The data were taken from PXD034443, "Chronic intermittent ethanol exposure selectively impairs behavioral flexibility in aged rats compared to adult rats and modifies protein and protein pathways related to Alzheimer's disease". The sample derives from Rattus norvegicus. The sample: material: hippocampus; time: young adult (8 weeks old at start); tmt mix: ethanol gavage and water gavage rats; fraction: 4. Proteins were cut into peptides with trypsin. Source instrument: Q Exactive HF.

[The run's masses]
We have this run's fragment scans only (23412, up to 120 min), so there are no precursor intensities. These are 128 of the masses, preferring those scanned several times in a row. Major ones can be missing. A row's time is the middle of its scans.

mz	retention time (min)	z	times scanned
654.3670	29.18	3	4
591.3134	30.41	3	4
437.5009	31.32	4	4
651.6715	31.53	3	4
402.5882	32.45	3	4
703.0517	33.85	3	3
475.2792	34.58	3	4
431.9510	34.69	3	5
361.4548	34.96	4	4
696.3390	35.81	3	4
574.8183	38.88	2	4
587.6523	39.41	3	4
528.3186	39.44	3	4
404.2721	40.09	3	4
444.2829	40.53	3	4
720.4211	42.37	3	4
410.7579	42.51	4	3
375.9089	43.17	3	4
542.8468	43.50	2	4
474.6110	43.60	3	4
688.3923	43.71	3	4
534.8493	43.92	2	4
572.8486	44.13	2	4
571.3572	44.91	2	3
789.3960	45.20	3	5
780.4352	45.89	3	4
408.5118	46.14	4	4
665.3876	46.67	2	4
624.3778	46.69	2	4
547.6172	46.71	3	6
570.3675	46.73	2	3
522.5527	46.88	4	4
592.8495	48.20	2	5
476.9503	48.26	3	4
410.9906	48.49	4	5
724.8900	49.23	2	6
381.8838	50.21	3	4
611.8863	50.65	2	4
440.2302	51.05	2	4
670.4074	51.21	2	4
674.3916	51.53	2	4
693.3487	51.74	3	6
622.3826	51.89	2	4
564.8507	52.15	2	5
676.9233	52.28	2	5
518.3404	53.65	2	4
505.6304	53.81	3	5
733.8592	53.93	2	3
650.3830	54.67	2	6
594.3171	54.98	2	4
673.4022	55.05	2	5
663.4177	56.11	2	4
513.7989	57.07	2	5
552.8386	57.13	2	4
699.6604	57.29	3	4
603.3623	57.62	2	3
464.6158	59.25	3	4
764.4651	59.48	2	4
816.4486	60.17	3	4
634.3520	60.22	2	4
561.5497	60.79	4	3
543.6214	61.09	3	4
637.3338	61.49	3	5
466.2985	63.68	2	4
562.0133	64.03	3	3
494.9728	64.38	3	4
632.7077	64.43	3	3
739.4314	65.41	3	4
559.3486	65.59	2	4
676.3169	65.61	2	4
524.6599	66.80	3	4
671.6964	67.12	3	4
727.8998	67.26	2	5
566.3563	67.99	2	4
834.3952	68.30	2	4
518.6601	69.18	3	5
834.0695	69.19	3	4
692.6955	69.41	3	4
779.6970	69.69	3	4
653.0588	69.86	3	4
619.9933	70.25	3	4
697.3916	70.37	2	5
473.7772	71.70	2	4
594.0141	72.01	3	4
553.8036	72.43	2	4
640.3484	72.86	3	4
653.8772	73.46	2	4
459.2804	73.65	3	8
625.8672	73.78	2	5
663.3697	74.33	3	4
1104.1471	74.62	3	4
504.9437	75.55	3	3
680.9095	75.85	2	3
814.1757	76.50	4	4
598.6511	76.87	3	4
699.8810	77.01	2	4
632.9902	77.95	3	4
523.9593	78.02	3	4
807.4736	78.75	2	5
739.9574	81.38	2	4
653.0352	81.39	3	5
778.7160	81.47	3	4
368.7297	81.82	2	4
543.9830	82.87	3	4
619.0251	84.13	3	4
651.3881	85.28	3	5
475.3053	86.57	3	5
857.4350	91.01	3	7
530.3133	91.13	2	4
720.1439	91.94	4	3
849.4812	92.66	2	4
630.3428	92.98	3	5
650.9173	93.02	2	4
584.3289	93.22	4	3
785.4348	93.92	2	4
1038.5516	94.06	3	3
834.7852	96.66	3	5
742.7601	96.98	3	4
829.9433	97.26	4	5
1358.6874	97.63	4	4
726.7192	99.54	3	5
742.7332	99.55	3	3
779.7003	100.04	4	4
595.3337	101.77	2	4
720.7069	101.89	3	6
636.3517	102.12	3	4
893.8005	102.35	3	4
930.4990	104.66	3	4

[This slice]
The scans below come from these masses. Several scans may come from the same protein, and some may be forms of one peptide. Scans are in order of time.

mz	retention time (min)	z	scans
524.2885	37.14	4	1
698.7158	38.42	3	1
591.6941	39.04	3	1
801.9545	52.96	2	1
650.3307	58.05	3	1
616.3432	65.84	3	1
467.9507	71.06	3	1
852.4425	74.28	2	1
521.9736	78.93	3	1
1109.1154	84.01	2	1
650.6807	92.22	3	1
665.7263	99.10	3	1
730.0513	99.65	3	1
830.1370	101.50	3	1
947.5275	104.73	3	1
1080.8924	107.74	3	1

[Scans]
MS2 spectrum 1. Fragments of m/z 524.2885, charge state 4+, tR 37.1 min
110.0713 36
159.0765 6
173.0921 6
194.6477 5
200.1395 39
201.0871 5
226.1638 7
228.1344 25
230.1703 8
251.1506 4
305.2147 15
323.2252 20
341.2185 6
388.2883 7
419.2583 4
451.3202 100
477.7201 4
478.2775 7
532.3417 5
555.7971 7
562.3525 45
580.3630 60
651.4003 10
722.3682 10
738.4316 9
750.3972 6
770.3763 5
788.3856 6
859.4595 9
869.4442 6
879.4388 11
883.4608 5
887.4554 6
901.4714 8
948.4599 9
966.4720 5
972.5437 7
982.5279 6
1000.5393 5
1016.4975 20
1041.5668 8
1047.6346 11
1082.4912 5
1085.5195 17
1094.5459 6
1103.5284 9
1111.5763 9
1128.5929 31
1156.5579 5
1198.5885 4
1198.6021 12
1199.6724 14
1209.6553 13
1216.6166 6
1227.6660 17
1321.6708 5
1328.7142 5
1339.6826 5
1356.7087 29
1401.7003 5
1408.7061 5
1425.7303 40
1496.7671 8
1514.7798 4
Candidate peptides:
1) (tmtpro)-NIIHGSDSVESAEK(tmtpro)	99%
Assigned peaks: 451.3202 y1 | 226.1638 y1^2 | 580.3630 y2 | 651.4003 y3 | 738.4316 y4 | 419.2583 b1 | 532.3417 b2 | 1041.5668 b7 | 1128.5929 b8 | 1227.6660 b9 | 1356.7087 b10 | 722.3682 b11^2 | 1514.7798 b12 | 562.3525 y2-18 | 1111.5763 b8-17 | 555.7971 b8-18^2 | 1209.6553 b9-18 | 1339.6826 b10-17 | 1425.7303 b11-18 | 1496.7671 b12-18 | 1199.6724 a9 | 1328.7142 a10 | 159.0765 SA internal | 173.0921 AE-28 internal | 201.0871 AE internal | 251.1506 IH internal | 110.0713 imm. H | 305.2147 whole tag

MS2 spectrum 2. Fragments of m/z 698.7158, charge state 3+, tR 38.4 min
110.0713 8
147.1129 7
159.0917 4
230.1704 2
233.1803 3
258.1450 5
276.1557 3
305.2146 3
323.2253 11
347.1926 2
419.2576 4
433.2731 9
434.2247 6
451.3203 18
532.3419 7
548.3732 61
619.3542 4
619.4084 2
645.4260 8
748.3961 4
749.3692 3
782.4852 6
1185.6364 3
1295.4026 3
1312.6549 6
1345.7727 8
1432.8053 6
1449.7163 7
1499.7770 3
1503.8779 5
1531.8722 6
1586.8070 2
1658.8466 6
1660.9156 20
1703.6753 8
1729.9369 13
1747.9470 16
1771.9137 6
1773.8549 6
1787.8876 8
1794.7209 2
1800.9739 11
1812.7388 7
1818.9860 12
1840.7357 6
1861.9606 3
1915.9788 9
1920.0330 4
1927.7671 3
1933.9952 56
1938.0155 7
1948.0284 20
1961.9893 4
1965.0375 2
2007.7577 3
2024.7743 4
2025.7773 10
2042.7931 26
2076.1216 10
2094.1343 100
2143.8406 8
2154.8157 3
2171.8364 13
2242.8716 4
Same neutral mass as scan 1, at another charge. Recurring here: scan 1's b1, b2 and y1.
Candidate peptides:
1) (tmtpro)-NIIHGSDSVESAEK(tmtpro)	90%
Assigned peaks: 451.3203 y1 | 1312.6549 y10 | 1449.7163 y11 | 419.2576 b1 | 532.3419 b2 | 645.4260 b3 | 782.4852 b4 | 1658.8466 y13-17 | 2094.1343 p | 110.0713 imm. H | 305.2146 whole tag

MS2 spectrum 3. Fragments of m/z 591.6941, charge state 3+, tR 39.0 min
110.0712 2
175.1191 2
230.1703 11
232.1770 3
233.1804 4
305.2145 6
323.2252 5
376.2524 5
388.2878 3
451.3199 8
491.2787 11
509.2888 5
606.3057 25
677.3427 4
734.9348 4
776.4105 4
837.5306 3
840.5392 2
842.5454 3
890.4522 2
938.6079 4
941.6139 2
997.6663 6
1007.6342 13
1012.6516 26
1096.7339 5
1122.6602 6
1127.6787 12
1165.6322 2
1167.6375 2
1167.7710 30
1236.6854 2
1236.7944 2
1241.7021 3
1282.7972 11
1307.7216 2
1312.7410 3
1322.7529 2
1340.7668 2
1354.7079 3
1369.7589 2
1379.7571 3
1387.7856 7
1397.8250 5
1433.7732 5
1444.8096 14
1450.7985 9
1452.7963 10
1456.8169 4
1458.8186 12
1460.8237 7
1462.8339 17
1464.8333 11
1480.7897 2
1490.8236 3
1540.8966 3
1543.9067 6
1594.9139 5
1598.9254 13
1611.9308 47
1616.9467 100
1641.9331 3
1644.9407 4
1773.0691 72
Candidate peptides:
1) (tmtpro)-ADN(deam)AVNK(tmtpro)K(tmtpro)	99%
Assigned peaks: 451.3199 y1 | 997.6663 y3 | 1096.7339 y4 | 1167.7710 y5 | 1282.7972 y6 | 1397.8250 y7 | 376.2524 b1 | 491.2787 b2 | 606.3057 b3 | 677.3427 b4 | 776.4105 b5 | 890.4522 b6 | 1322.7529 b7 | 1773.0691 p | 305.2145 whole tag

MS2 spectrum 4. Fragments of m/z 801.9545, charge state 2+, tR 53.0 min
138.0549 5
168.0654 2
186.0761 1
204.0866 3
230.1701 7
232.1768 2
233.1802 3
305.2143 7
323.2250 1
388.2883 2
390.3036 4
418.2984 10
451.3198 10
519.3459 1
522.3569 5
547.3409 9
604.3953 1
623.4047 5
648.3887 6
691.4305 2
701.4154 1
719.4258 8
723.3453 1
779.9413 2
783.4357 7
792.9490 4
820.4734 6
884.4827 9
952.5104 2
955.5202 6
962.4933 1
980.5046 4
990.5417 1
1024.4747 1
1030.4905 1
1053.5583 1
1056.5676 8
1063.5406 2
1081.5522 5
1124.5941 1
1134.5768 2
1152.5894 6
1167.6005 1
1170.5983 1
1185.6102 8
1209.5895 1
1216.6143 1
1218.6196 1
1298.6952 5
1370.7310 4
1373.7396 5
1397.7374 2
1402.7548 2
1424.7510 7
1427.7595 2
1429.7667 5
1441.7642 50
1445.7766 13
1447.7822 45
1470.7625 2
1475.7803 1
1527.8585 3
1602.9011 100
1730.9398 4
Candidate peptides:
1) (tmtpro)-LETATC(cam)TAK(tmtpro)	99%
Assigned peaks: 451.3198 y1 | 522.3569 y2 | 623.4047 y3 | 783.4357 y4 | 884.4827 y5 | 955.5202 y6 | 1056.5676 y7 | 1185.6102 y8 | 418.2984 b1 | 547.3409 b2 | 648.3887 b3 | 719.4258 b4 | 820.4734 b5 | 980.5046 b6 | 1081.5522 b7 | 1152.5894 b8 | 1167.6005 y8-18 | 701.4154 b4-18 | 962.4933 b6-18 | 1063.5406 b7-18 | 1134.5768 b8-18 | 390.3036 a1 | 519.3459 a2 | 691.4305 a4 | 952.5104 a6 | 1053.5583 a7 | 1124.5941 a8 | 792.9490 p-18^2 | 1602.9011 p | 305.2143 whole tag

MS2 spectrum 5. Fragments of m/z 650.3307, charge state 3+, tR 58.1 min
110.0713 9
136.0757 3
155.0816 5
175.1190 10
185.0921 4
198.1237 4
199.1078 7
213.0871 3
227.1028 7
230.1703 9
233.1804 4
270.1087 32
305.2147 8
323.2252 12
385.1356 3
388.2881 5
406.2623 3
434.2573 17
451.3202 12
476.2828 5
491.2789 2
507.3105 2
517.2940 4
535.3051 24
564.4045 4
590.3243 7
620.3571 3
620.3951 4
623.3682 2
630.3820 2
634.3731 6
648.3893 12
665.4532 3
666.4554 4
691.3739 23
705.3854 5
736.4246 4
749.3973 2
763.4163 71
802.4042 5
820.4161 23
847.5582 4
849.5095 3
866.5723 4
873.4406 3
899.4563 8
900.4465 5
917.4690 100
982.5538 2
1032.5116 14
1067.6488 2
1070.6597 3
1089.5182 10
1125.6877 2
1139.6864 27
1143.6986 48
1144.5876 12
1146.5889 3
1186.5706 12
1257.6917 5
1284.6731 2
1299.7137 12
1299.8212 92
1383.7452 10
Candidate peptides:
1) (tmtpro)-ETLDPGDPETNSTIR	99%
Assigned peaks: 175.1190 y1 | 476.2828 y4 | 590.3243 y5 | 691.3739 y6 | 820.4161 y7 | 917.4690 y8 | 1089.5182 y10 | 1186.5706 y11 | 434.2573 b1 | 535.3051 b2 | 648.3893 b3 | 763.4163 b4 | 1032.5116 b7 | 802.4042 y7-18 | 899.4563 y8-18 | 900.4465 y8-17 | 517.2940 b2-18 | 630.3820 b3-18 | 406.2623 a1 | 507.3105 a2 | 620.3951 a3 | 155.0816 PG internal | 185.0921 DP-28 internal | 199.1078 PE-28 internal | 213.0871 DP internal | 227.1028 PE internal | 270.1087 DPG internal | 385.1356 DPGD internal | 305.2147 whole tag

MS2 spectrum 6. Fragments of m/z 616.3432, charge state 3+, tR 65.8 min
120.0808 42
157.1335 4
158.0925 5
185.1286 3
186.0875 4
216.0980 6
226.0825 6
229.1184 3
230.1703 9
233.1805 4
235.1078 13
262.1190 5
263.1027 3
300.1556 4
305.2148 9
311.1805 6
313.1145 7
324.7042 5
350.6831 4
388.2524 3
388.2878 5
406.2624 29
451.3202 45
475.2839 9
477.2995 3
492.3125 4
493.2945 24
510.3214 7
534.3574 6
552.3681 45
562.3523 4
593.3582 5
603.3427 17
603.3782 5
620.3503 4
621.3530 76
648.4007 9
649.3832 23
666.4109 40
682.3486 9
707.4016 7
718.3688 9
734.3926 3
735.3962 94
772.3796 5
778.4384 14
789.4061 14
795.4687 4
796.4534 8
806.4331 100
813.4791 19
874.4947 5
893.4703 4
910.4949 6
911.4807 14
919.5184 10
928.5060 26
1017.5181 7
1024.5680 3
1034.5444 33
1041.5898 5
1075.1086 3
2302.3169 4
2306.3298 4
Candidate peptides:
1) (tmtpro)-TSQNALDFNTK(tmtpro)	99%
Assigned peaks: 451.3202 y1 | 552.3681 y2 | 666.4109 y3 | 813.4791 y4 | 928.5060 y5 | 1041.5898 y6 | 406.2624 b1 | 493.2945 b2 | 621.3530 b3 | 735.3962 b4 | 806.4331 b5 | 919.5184 b6 | 1034.5444 b7 | 534.3574 y2-18 | 648.4007 y3-18 | 649.3832 y3-17 | 324.7042 y3-18^2 | 795.4687 y4-18 | 796.4534 y4-17 | 910.4949 y5-18 | 911.4807 y5-17 | 1024.5680 y6-17 | 475.2839 b2-18 | 603.3427 b3-18 | 718.3688 b4-17 | 789.4061 b5-17 | 1017.5181 b7-17 | 593.3582 a3 | 707.4016 a4 | 778.4384 a5 | 157.1335 AL-28 internal | 158.0925 NA-28 internal | 185.1286 AL internal | 186.0875 NA internal | 216.0980 SQ internal | 229.1184 LD internal | 235.1078 DF-28 internal | 262.1190 FN internal | 263.1027 DF internal | 300.1556 ALD internal | 120.0808 imm. F | 305.2148 whole tag

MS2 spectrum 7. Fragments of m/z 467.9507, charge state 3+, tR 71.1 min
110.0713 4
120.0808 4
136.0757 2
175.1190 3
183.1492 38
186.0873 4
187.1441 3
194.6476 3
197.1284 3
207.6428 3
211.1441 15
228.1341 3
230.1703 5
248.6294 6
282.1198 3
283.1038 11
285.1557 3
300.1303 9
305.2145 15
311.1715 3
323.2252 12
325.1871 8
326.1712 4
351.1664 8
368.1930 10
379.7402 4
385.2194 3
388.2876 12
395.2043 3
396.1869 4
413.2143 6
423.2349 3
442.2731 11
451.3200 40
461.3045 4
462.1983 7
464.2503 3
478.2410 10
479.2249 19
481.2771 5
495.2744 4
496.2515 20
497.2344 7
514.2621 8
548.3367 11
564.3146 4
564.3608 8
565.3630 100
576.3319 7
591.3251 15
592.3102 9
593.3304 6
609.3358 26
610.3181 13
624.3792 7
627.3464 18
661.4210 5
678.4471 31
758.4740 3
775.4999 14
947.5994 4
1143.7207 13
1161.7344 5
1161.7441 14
Candidate peptides:
1) QGNLTLPLNK(tmtpro)	99%
Assigned peaks: 451.3200 y1 | 565.3630 y2 | 678.4471 y3 | 775.4999 y4 | 186.0873 b2 | 300.1303 b3 | 413.2143 b4 | 514.2621 b5 | 627.3464 b6 | 548.3367 y2-17 | 661.4210 y3-17 | 758.4740 y4-17 | 379.7402 y4-17^2 | 282.1198 b3-18 | 283.1038 b3-17 | 395.2043 b4-18 | 396.1869 b4-17 | 496.2515 b5-18 | 497.2344 b5-17 | 609.3358 b6-18 | 610.3181 b6-17 | 385.2194 a4 | 183.1492 LP-28 internal | 211.1441 LP internal | 228.1341 NL internal | 285.1557 GNL internal | 325.1871 PLN internal | 305.2145 whole tag

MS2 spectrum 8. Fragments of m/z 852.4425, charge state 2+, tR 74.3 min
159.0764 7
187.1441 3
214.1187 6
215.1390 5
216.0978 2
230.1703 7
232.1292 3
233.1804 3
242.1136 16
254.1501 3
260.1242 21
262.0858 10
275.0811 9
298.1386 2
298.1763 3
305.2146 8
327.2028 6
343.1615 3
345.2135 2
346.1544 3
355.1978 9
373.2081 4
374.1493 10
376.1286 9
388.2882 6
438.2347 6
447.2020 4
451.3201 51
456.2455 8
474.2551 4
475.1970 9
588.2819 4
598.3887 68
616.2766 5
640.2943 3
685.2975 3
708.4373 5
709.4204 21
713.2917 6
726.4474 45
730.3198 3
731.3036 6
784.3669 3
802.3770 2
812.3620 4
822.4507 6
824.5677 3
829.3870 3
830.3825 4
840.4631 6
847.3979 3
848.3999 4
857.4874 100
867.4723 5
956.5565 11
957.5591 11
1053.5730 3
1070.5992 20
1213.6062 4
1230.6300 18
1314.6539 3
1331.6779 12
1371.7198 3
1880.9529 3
Candidate peptides:
1) TGTLTC(cam)NVMQFK(tmtpro)	99%
Assigned peaks: 451.3201 y1 | 598.3887 y2 | 726.4474 y3 | 857.4874 y4 | 956.5565 y5 | 1070.5992 y6 | 1230.6300 y7 | 1331.6779 y8 | 159.0764 b2 | 260.1242 b3 | 373.2081 b4 | 474.2551 b5 | 847.3979 b8 | 708.4373 y3-18 | 709.4204 y3-17 | 840.4631 y4-17 | 1053.5730 y6-17 | 1213.6062 y7-17 | 1314.6539 y8-17 | 242.1136 b3-18 | 355.1978 b4-18 | 456.2455 b5-18 | 616.2766 b6-18 | 730.3198 b7-18 | 731.3036 b7-17 | 829.3870 b8-18 | 232.1292 a3 | 345.2135 a4 | 187.1441 TL-28 internal | 214.1187 NV internal | 215.1390 TL internal | 262.0858 TC(cam) internal | 275.0811 C(cam)N internal | 374.1493 C(cam)NV internal | 376.1286 TC(cam)N internal | 475.1970 TC(cam)NV internal | 305.2146 whole tag | 848.3999 b8 isotope | 957.5591 y5 isotope

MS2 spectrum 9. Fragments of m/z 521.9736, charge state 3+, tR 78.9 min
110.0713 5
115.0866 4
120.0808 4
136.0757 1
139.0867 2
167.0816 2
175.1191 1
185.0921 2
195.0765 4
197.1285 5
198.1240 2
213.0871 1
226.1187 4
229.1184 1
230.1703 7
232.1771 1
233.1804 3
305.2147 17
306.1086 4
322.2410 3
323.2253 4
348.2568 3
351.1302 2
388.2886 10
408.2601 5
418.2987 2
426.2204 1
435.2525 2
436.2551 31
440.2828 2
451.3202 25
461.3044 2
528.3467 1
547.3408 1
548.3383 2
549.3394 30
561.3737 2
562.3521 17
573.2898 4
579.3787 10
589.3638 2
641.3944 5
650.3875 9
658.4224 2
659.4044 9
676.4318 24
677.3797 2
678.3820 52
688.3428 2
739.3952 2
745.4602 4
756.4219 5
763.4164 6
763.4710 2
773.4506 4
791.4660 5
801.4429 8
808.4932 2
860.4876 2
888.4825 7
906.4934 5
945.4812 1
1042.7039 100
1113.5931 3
Candidate peptides:
1) (tmtpro)-MLEID(-h2o)PQK(tmtpro)	90%
Assigned peaks: 451.3202 y1 | 579.3787 y2 | 676.4318 y3 | 773.4506 y4 | 436.2551 b1 | 549.3394 b2 | 678.3820 b3 | 791.4660 b4 | 888.4825 b5 | 1113.5931 b7 | 562.3521 y2-17 | 658.4224 y3-18 | 659.4044 y3-17 | 756.4219 y4-17 | 435.2525 y5-17^2 | 408.2601 a1 | 650.3875 a3 | 763.4710 a4 | 860.4876 a5 | 167.0816 D(-h2o)P-28 internal | 195.0765 D(-h2o)P internal | 198.1240 PQ-28 internal | 226.1187 PQ internal | 305.2147 whole tag

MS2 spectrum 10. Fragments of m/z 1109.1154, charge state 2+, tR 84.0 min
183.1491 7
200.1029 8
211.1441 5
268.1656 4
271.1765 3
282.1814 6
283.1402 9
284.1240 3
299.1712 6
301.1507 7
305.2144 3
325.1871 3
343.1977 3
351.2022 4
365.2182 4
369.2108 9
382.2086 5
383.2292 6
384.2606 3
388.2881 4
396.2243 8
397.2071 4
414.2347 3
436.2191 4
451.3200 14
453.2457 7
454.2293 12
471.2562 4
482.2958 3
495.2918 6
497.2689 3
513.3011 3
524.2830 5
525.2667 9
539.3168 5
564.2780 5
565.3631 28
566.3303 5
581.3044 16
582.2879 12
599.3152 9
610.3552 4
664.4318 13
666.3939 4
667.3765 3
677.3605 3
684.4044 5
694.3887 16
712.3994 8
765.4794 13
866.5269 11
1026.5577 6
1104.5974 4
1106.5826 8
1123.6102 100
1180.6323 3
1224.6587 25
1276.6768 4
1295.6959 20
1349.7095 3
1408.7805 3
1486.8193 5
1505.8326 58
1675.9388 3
Candidate peptides:
1) QATLGAGLPIATPC(cam)TTVNK(tmtpro)	99%
Assigned peaks: 451.3200 y1 | 565.3631 y2 | 664.4318 y3 | 765.4794 y4 | 866.5269 y5 | 1026.5577 y6 | 1123.6102 y7 | 1224.6587 y8 | 1295.6959 y9 | 1408.7805 y10 | 1505.8326 y11 | 1675.9388 y13 | 200.1029 b2 | 301.1507 b3 | 414.2347 b4 | 471.2562 b5 | 599.3152 b7 | 712.3994 b8 | 1106.5826 y7-17 | 283.1402 b3-18 | 284.1240 b3-17 | 396.2243 b4-18 | 397.2071 b4-17 | 453.2457 b5-18 | 454.2293 b5-17 | 524.2830 b6-18 | 525.2667 b6-17 | 581.3044 b7-18 | 582.2879 b7-17 | 694.3887 b8-18 | 684.4044 a8 | 183.1491 LP-28 internal | 211.1441 LP internal | 268.1656 GLP internal | 282.1814 PIA internal | 299.1712 LGAG internal | 343.1977 ATLG internal | 383.2292 PIAT internal | 305.2144 whole tag

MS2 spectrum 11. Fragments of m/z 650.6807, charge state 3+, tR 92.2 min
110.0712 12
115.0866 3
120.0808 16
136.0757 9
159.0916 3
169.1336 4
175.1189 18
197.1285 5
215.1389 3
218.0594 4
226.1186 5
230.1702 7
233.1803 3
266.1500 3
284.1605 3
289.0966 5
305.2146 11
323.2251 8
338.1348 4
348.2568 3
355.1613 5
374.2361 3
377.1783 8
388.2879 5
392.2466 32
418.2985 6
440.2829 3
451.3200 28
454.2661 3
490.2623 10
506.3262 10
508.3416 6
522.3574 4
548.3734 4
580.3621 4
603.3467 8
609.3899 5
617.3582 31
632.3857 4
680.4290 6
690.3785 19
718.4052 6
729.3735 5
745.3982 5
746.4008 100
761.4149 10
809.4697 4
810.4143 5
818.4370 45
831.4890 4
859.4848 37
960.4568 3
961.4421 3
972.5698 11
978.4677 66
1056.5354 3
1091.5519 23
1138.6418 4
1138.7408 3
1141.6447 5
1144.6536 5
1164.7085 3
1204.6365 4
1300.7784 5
Candidate peptides:
1) (tmtpro)-SPQELLC(cam)GASLISDR	99%
Assigned peaks: 175.1189 y1 | 377.1783 y3 | 490.2623 y4 | 603.3467 y5 | 690.3785 y6 | 761.4149 y7 | 818.4370 y8 | 978.4677 y9 | 1091.5519 y10 | 1204.6365 y11 | 392.2466 b1 | 617.3582 b3 | 746.4008 b4 | 859.4848 b5 | 972.5698 b6 | 960.4568 y9-18 | 961.4421 y9-17 | 729.3735 b4-17 | 718.4052 a4 | 831.4890 a5 | 218.0594 C(cam)G internal | 226.1186 PQ internal | 289.0966 C(cam)GA internal | 355.1613 PQE internal | 305.2146 whole tag

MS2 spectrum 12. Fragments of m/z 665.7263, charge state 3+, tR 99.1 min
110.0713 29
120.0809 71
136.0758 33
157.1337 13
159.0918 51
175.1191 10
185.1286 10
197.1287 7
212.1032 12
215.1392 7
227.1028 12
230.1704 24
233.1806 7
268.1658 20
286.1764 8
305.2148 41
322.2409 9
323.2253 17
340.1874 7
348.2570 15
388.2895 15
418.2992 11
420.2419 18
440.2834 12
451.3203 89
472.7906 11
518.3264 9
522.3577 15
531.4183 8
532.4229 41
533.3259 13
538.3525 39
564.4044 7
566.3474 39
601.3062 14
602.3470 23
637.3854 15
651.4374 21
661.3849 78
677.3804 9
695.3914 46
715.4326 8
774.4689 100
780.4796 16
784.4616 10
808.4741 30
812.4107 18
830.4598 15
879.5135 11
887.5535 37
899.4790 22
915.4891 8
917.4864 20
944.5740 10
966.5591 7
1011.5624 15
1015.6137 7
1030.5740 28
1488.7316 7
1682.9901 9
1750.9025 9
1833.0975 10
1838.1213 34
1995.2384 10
Candidate peptides:
1) (tmtpro)-N(deam)LQLLGATAIEDK(tmtpro)	99%
Assigned peaks: 451.3203 y1 | 566.3474 y2 | 695.3914 y3 | 808.4741 y4 | 879.5135 y5 | 420.2419 b1 | 533.3259 b2 | 661.3849 b3 | 774.4689 b4 | 887.5535 b5 | 944.5740 b6 | 1015.6137 b7 | 677.3804 y3-18 | 602.3470 y9-18^2 | 268.1658 TAI-18 internal | 286.1764 TAI internal | 305.2148 whole tag

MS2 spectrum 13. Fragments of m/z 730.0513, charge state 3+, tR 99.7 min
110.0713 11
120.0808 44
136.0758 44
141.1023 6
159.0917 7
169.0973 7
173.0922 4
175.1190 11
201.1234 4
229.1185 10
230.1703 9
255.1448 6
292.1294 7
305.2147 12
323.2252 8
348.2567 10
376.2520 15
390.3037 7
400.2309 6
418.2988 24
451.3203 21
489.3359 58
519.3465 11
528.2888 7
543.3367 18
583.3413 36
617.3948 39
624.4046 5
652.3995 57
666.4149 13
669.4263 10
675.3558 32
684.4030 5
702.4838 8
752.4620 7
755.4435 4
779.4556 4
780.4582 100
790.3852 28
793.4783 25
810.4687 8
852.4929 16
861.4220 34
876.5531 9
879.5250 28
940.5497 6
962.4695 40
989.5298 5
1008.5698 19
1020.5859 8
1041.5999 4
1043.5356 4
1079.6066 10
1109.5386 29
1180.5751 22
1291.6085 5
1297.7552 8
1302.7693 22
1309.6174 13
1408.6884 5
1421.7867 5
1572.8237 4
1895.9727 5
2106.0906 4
Candidate peptides:
1) (tmtpro)-ALYQVEAFTADFQQPR	99%
Assigned peaks: 175.1190 y1 | 400.2309 y3 | 528.2888 y4 | 675.3558 y5 | 790.3852 y6 | 861.4220 y7 | 962.4695 y8 | 1109.5386 y9 | 1180.5751 y10 | 1309.6174 y11 | 1408.6884 y12 | 376.2520 b1 | 489.3359 b2 | 652.3995 b3 | 780.4582 b4 | 879.5250 b5 | 1008.5698 b6 | 1079.6066 b7 | 255.1448 y2-17 | 1291.6085 y11-18 | 348.2567 a1 | 624.4046 a3 | 752.4620 a4 | 173.0922 TA internal | 201.1234 VE-28 internal | 229.1185 VE internal | 292.1294 YQ internal | 120.0808 imm. F | 136.0758 imm. Y | 305.2147 whole tag

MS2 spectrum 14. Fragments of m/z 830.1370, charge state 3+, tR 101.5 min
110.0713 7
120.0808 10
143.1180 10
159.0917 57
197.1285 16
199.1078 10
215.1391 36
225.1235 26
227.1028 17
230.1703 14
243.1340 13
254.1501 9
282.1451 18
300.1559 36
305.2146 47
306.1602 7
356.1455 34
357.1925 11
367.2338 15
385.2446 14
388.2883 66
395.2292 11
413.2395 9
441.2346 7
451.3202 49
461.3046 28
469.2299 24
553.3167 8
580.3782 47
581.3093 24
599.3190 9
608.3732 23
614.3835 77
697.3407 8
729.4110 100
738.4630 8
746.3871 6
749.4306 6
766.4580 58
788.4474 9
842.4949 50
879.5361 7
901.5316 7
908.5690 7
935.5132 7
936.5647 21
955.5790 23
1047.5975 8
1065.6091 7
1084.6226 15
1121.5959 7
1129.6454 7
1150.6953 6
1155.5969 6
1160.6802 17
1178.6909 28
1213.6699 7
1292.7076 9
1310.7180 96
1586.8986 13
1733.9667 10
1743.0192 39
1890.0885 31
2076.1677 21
Candidate peptides:
1) EIGLWFK(tmtpro)PEELIDYK(tmtpro)	99%
Assigned peaks: 451.3202 y1 | 614.3835 y2 | 729.4110 y3 | 842.4949 y4 | 955.5790 y5 | 1084.6226 y6 | 1213.6699 y7 | 1310.7180 y8 | 1743.0192 y9 | 1890.0885 y10 | 2076.1677 y11 | 749.4306 y13^3 | 243.1340 b2 | 300.1559 b3 | 413.2395 b4 | 599.3190 b5 | 746.3871 b6 | 1178.6909 b7 | 1292.7076 y8-18 | 225.1235 b2-18 | 282.1451 b3-18 | 395.2292 b4-18 | 581.3093 b5-18 | 1160.6802 b7-18 | 215.1391 a2 | 385.2446 a4 | 1150.6953 a7 | 199.1078 PE-28 internal | 227.1028 PE internal | 356.1455 PEE internal | 357.1925 GLW internal | 469.2299 PEEL internal | 580.3782 FK(tmtpro) internal | 697.3407 PEELID internal | 766.4580 WFK(tmtpro) internal | 788.4474 K(tmtpro)PEE internal | 879.5361 LWFK(tmtpro) internal | 120.0808 imm. F | 159.0917 imm. W | 305.2146 whole tag

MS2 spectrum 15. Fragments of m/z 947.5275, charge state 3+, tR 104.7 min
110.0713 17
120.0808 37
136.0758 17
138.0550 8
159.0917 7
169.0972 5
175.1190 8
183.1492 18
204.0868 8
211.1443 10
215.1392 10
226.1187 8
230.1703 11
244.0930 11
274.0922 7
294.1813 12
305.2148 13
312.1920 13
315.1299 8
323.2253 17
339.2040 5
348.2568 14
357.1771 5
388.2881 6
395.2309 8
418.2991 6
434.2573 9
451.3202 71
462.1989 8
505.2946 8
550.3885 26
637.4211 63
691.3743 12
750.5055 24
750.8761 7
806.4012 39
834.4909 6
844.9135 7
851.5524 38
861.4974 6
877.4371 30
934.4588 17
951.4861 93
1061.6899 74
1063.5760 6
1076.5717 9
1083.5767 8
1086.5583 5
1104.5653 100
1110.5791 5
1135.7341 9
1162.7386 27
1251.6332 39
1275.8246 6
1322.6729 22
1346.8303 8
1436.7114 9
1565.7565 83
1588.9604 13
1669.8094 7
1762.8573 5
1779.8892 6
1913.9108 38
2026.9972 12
Candidate peptides:
1) (tmtpro)-EAWDAGK(ac)FANEITPITISVK(tmtpro)	90%
Assigned peaks: 451.3202 y1 | 550.3885 y2 | 637.4211 y3 | 750.5055 y4 | 851.5524 y5 | 1061.6899 y7 | 1162.7386 y8 | 1275.8246 y9 | 434.2573 b1 | 505.2946 b2 | 691.3743 b3 | 806.4012 b4 | 877.4371 b5 | 934.4588 b6 | 1104.5653 b7 | 1251.6332 b8 | 1322.6729 b9 | 1436.7114 b10 | 1565.7565 b11 | 1779.8892 b13 | 1086.5583 b7-18 | 1762.8573 b13-17 | 1076.5717 a7 | 183.1492 PI-28 internal | 211.1443 PI internal | 215.1392 IT internal | 244.0930 NE internal | 294.1813 ITP-18 internal | 312.1920 ITP internal | 315.1299 ANE internal | 357.1771 NEI internal | 462.1989 FANE internal | 120.0808 imm. F | 159.0917 imm. W | 305.2148 whole tag

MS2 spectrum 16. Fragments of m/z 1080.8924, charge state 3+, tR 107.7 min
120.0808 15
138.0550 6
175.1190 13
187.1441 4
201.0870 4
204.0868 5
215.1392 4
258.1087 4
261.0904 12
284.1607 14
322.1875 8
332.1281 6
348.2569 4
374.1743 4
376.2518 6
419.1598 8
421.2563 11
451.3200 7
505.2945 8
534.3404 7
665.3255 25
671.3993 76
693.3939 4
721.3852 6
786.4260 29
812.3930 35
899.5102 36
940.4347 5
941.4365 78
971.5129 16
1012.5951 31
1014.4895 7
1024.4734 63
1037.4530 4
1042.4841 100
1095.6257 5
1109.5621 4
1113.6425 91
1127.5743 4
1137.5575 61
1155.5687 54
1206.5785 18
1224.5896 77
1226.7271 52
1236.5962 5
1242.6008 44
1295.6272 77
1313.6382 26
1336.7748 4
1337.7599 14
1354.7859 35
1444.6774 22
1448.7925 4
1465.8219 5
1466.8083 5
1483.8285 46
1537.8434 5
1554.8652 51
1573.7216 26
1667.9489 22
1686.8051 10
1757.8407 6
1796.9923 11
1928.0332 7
Candidate peptides:
1) (tmtpro)-AEC(cam)FETLSAMELAEQITLLDHIVFR	99%
Assigned peaks: 175.1190 y1 | 322.1875 y2 | 421.2563 y3 | 534.3404 y4 | 671.3993 y5 | 786.4260 y6 | 899.5102 y7 | 1012.5951 y8 | 1113.6425 y9 | 1226.7271 y10 | 1354.7859 y11 | 1483.8285 y12 | 1554.8652 y13 | 1667.9489 y14 | 1796.9923 y15 | 1928.0332 y16 | 376.2518 b1 | 505.2945 b2 | 665.3255 b3 | 812.3930 b4 | 941.4365 b5 | 1042.4841 b6 | 1155.5687 b7 | 1242.6008 b8 | 1313.6382 b9 | 1444.6774 b10 | 1573.7216 b11 | 1686.8051 b12 | 1757.8407 b13 | 1095.6257 y9-18 | 1336.7748 y11-18 | 1337.7599 y11-17 | 1465.8219 y12-18 | 1466.8083 y12-17 | 1537.8434 y13-17 | 1024.4734 b6-18 | 1137.5575 b7-18 | 1224.5896 b8-18 | 1295.6272 b9-18 | 348.2569 a1 | 1014.4895 a6 | 1127.5743 a7 | 187.1441 TL-28 internal | 201.0870 AE internal | 215.1392 TL internal | 258.1087 EQ internal | 261.0904 ME internal | 332.1281 AME internal | 374.1743 MEL internal | 419.1598 SAME internal | 120.0808 imm. F

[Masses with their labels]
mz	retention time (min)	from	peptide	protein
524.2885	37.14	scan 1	(tmtpro)-NIIHGSDSVESAEK(tmtpro)	Nme2 (or a close relative)
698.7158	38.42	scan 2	(tmtpro)-NIIHGSDSVESAEK(tmtpro)	Nme2 (or a close relative)
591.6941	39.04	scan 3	(tmtpro)-ADN(deam)AVNK(tmtpro)K(tmtpro)	Atp8a1
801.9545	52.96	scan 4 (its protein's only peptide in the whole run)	(tmtpro)-LETATC(cam)TAK(tmtpro)	Atp9a (rests on one peptide)
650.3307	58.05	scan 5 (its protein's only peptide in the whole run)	(tmtpro)-ETLDPGDPETNSTIR	Prpf39 (rests on one peptide)
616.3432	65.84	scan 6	(tmtpro)-TSQNALDFNTK(tmtpro)	Atp8a1
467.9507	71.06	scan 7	QGNLTLPLNK(tmtpro)	Nadk2
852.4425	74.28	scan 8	TGTLTC(cam)NVMQFK(tmtpro)	Atp8a1
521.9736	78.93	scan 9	(tmtpro)-MLEID(-h2o)PQK(tmtpro)	Acat1
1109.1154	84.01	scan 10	QATLGAGLPIATPC(cam)TTVNK(tmtpro)	Acat1
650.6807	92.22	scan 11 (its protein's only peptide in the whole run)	(tmtpro)-SPQELLC(cam)GASLISDR	F2 (rests on one peptide)
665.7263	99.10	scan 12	(tmtpro)-N(deam)LQLLGATAIEDK(tmtpro)	Atp8a1
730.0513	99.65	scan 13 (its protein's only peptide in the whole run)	(tmtpro)-ALYQVEAFTADFQQPR	Serpina3m (rests on one peptide)
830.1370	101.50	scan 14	EIGLWFK(tmtpro)PEELIDYK(tmtpro)	Nme2
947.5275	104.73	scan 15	(tmtpro)-EAWDAGK(ac)FANEITPITISVK(tmtpro)	Acat1
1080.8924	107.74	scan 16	(tmtpro)-AEC(cam)FETLSAMELAEQITLLDHIVFR	Rasgrf2

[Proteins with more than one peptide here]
- Scans 1, 2 and 14: 2 peptides of Nucleoside diphosphate kinase B (Nme2, P19804). These scans cover residues 115-143 of its 152 residues. 1 of the peptides could also come from a close relative.
- Scans 3, 6, 8 and 12: 4 peptides of Phospholipid-transporting ATPase (Atp8a1, A6JDA0). These scans cover residues 126-133, 411-422, 635-647 and 853-863 of its 1088 residues.
- Scans 9, 10 and 15: 3 peptides of Acetyl-CoA acetyltransferase, mitochondrial (Acat1, P17764). These scans cover residues 103-121, 221-240 and 363-370 of its 424 residues.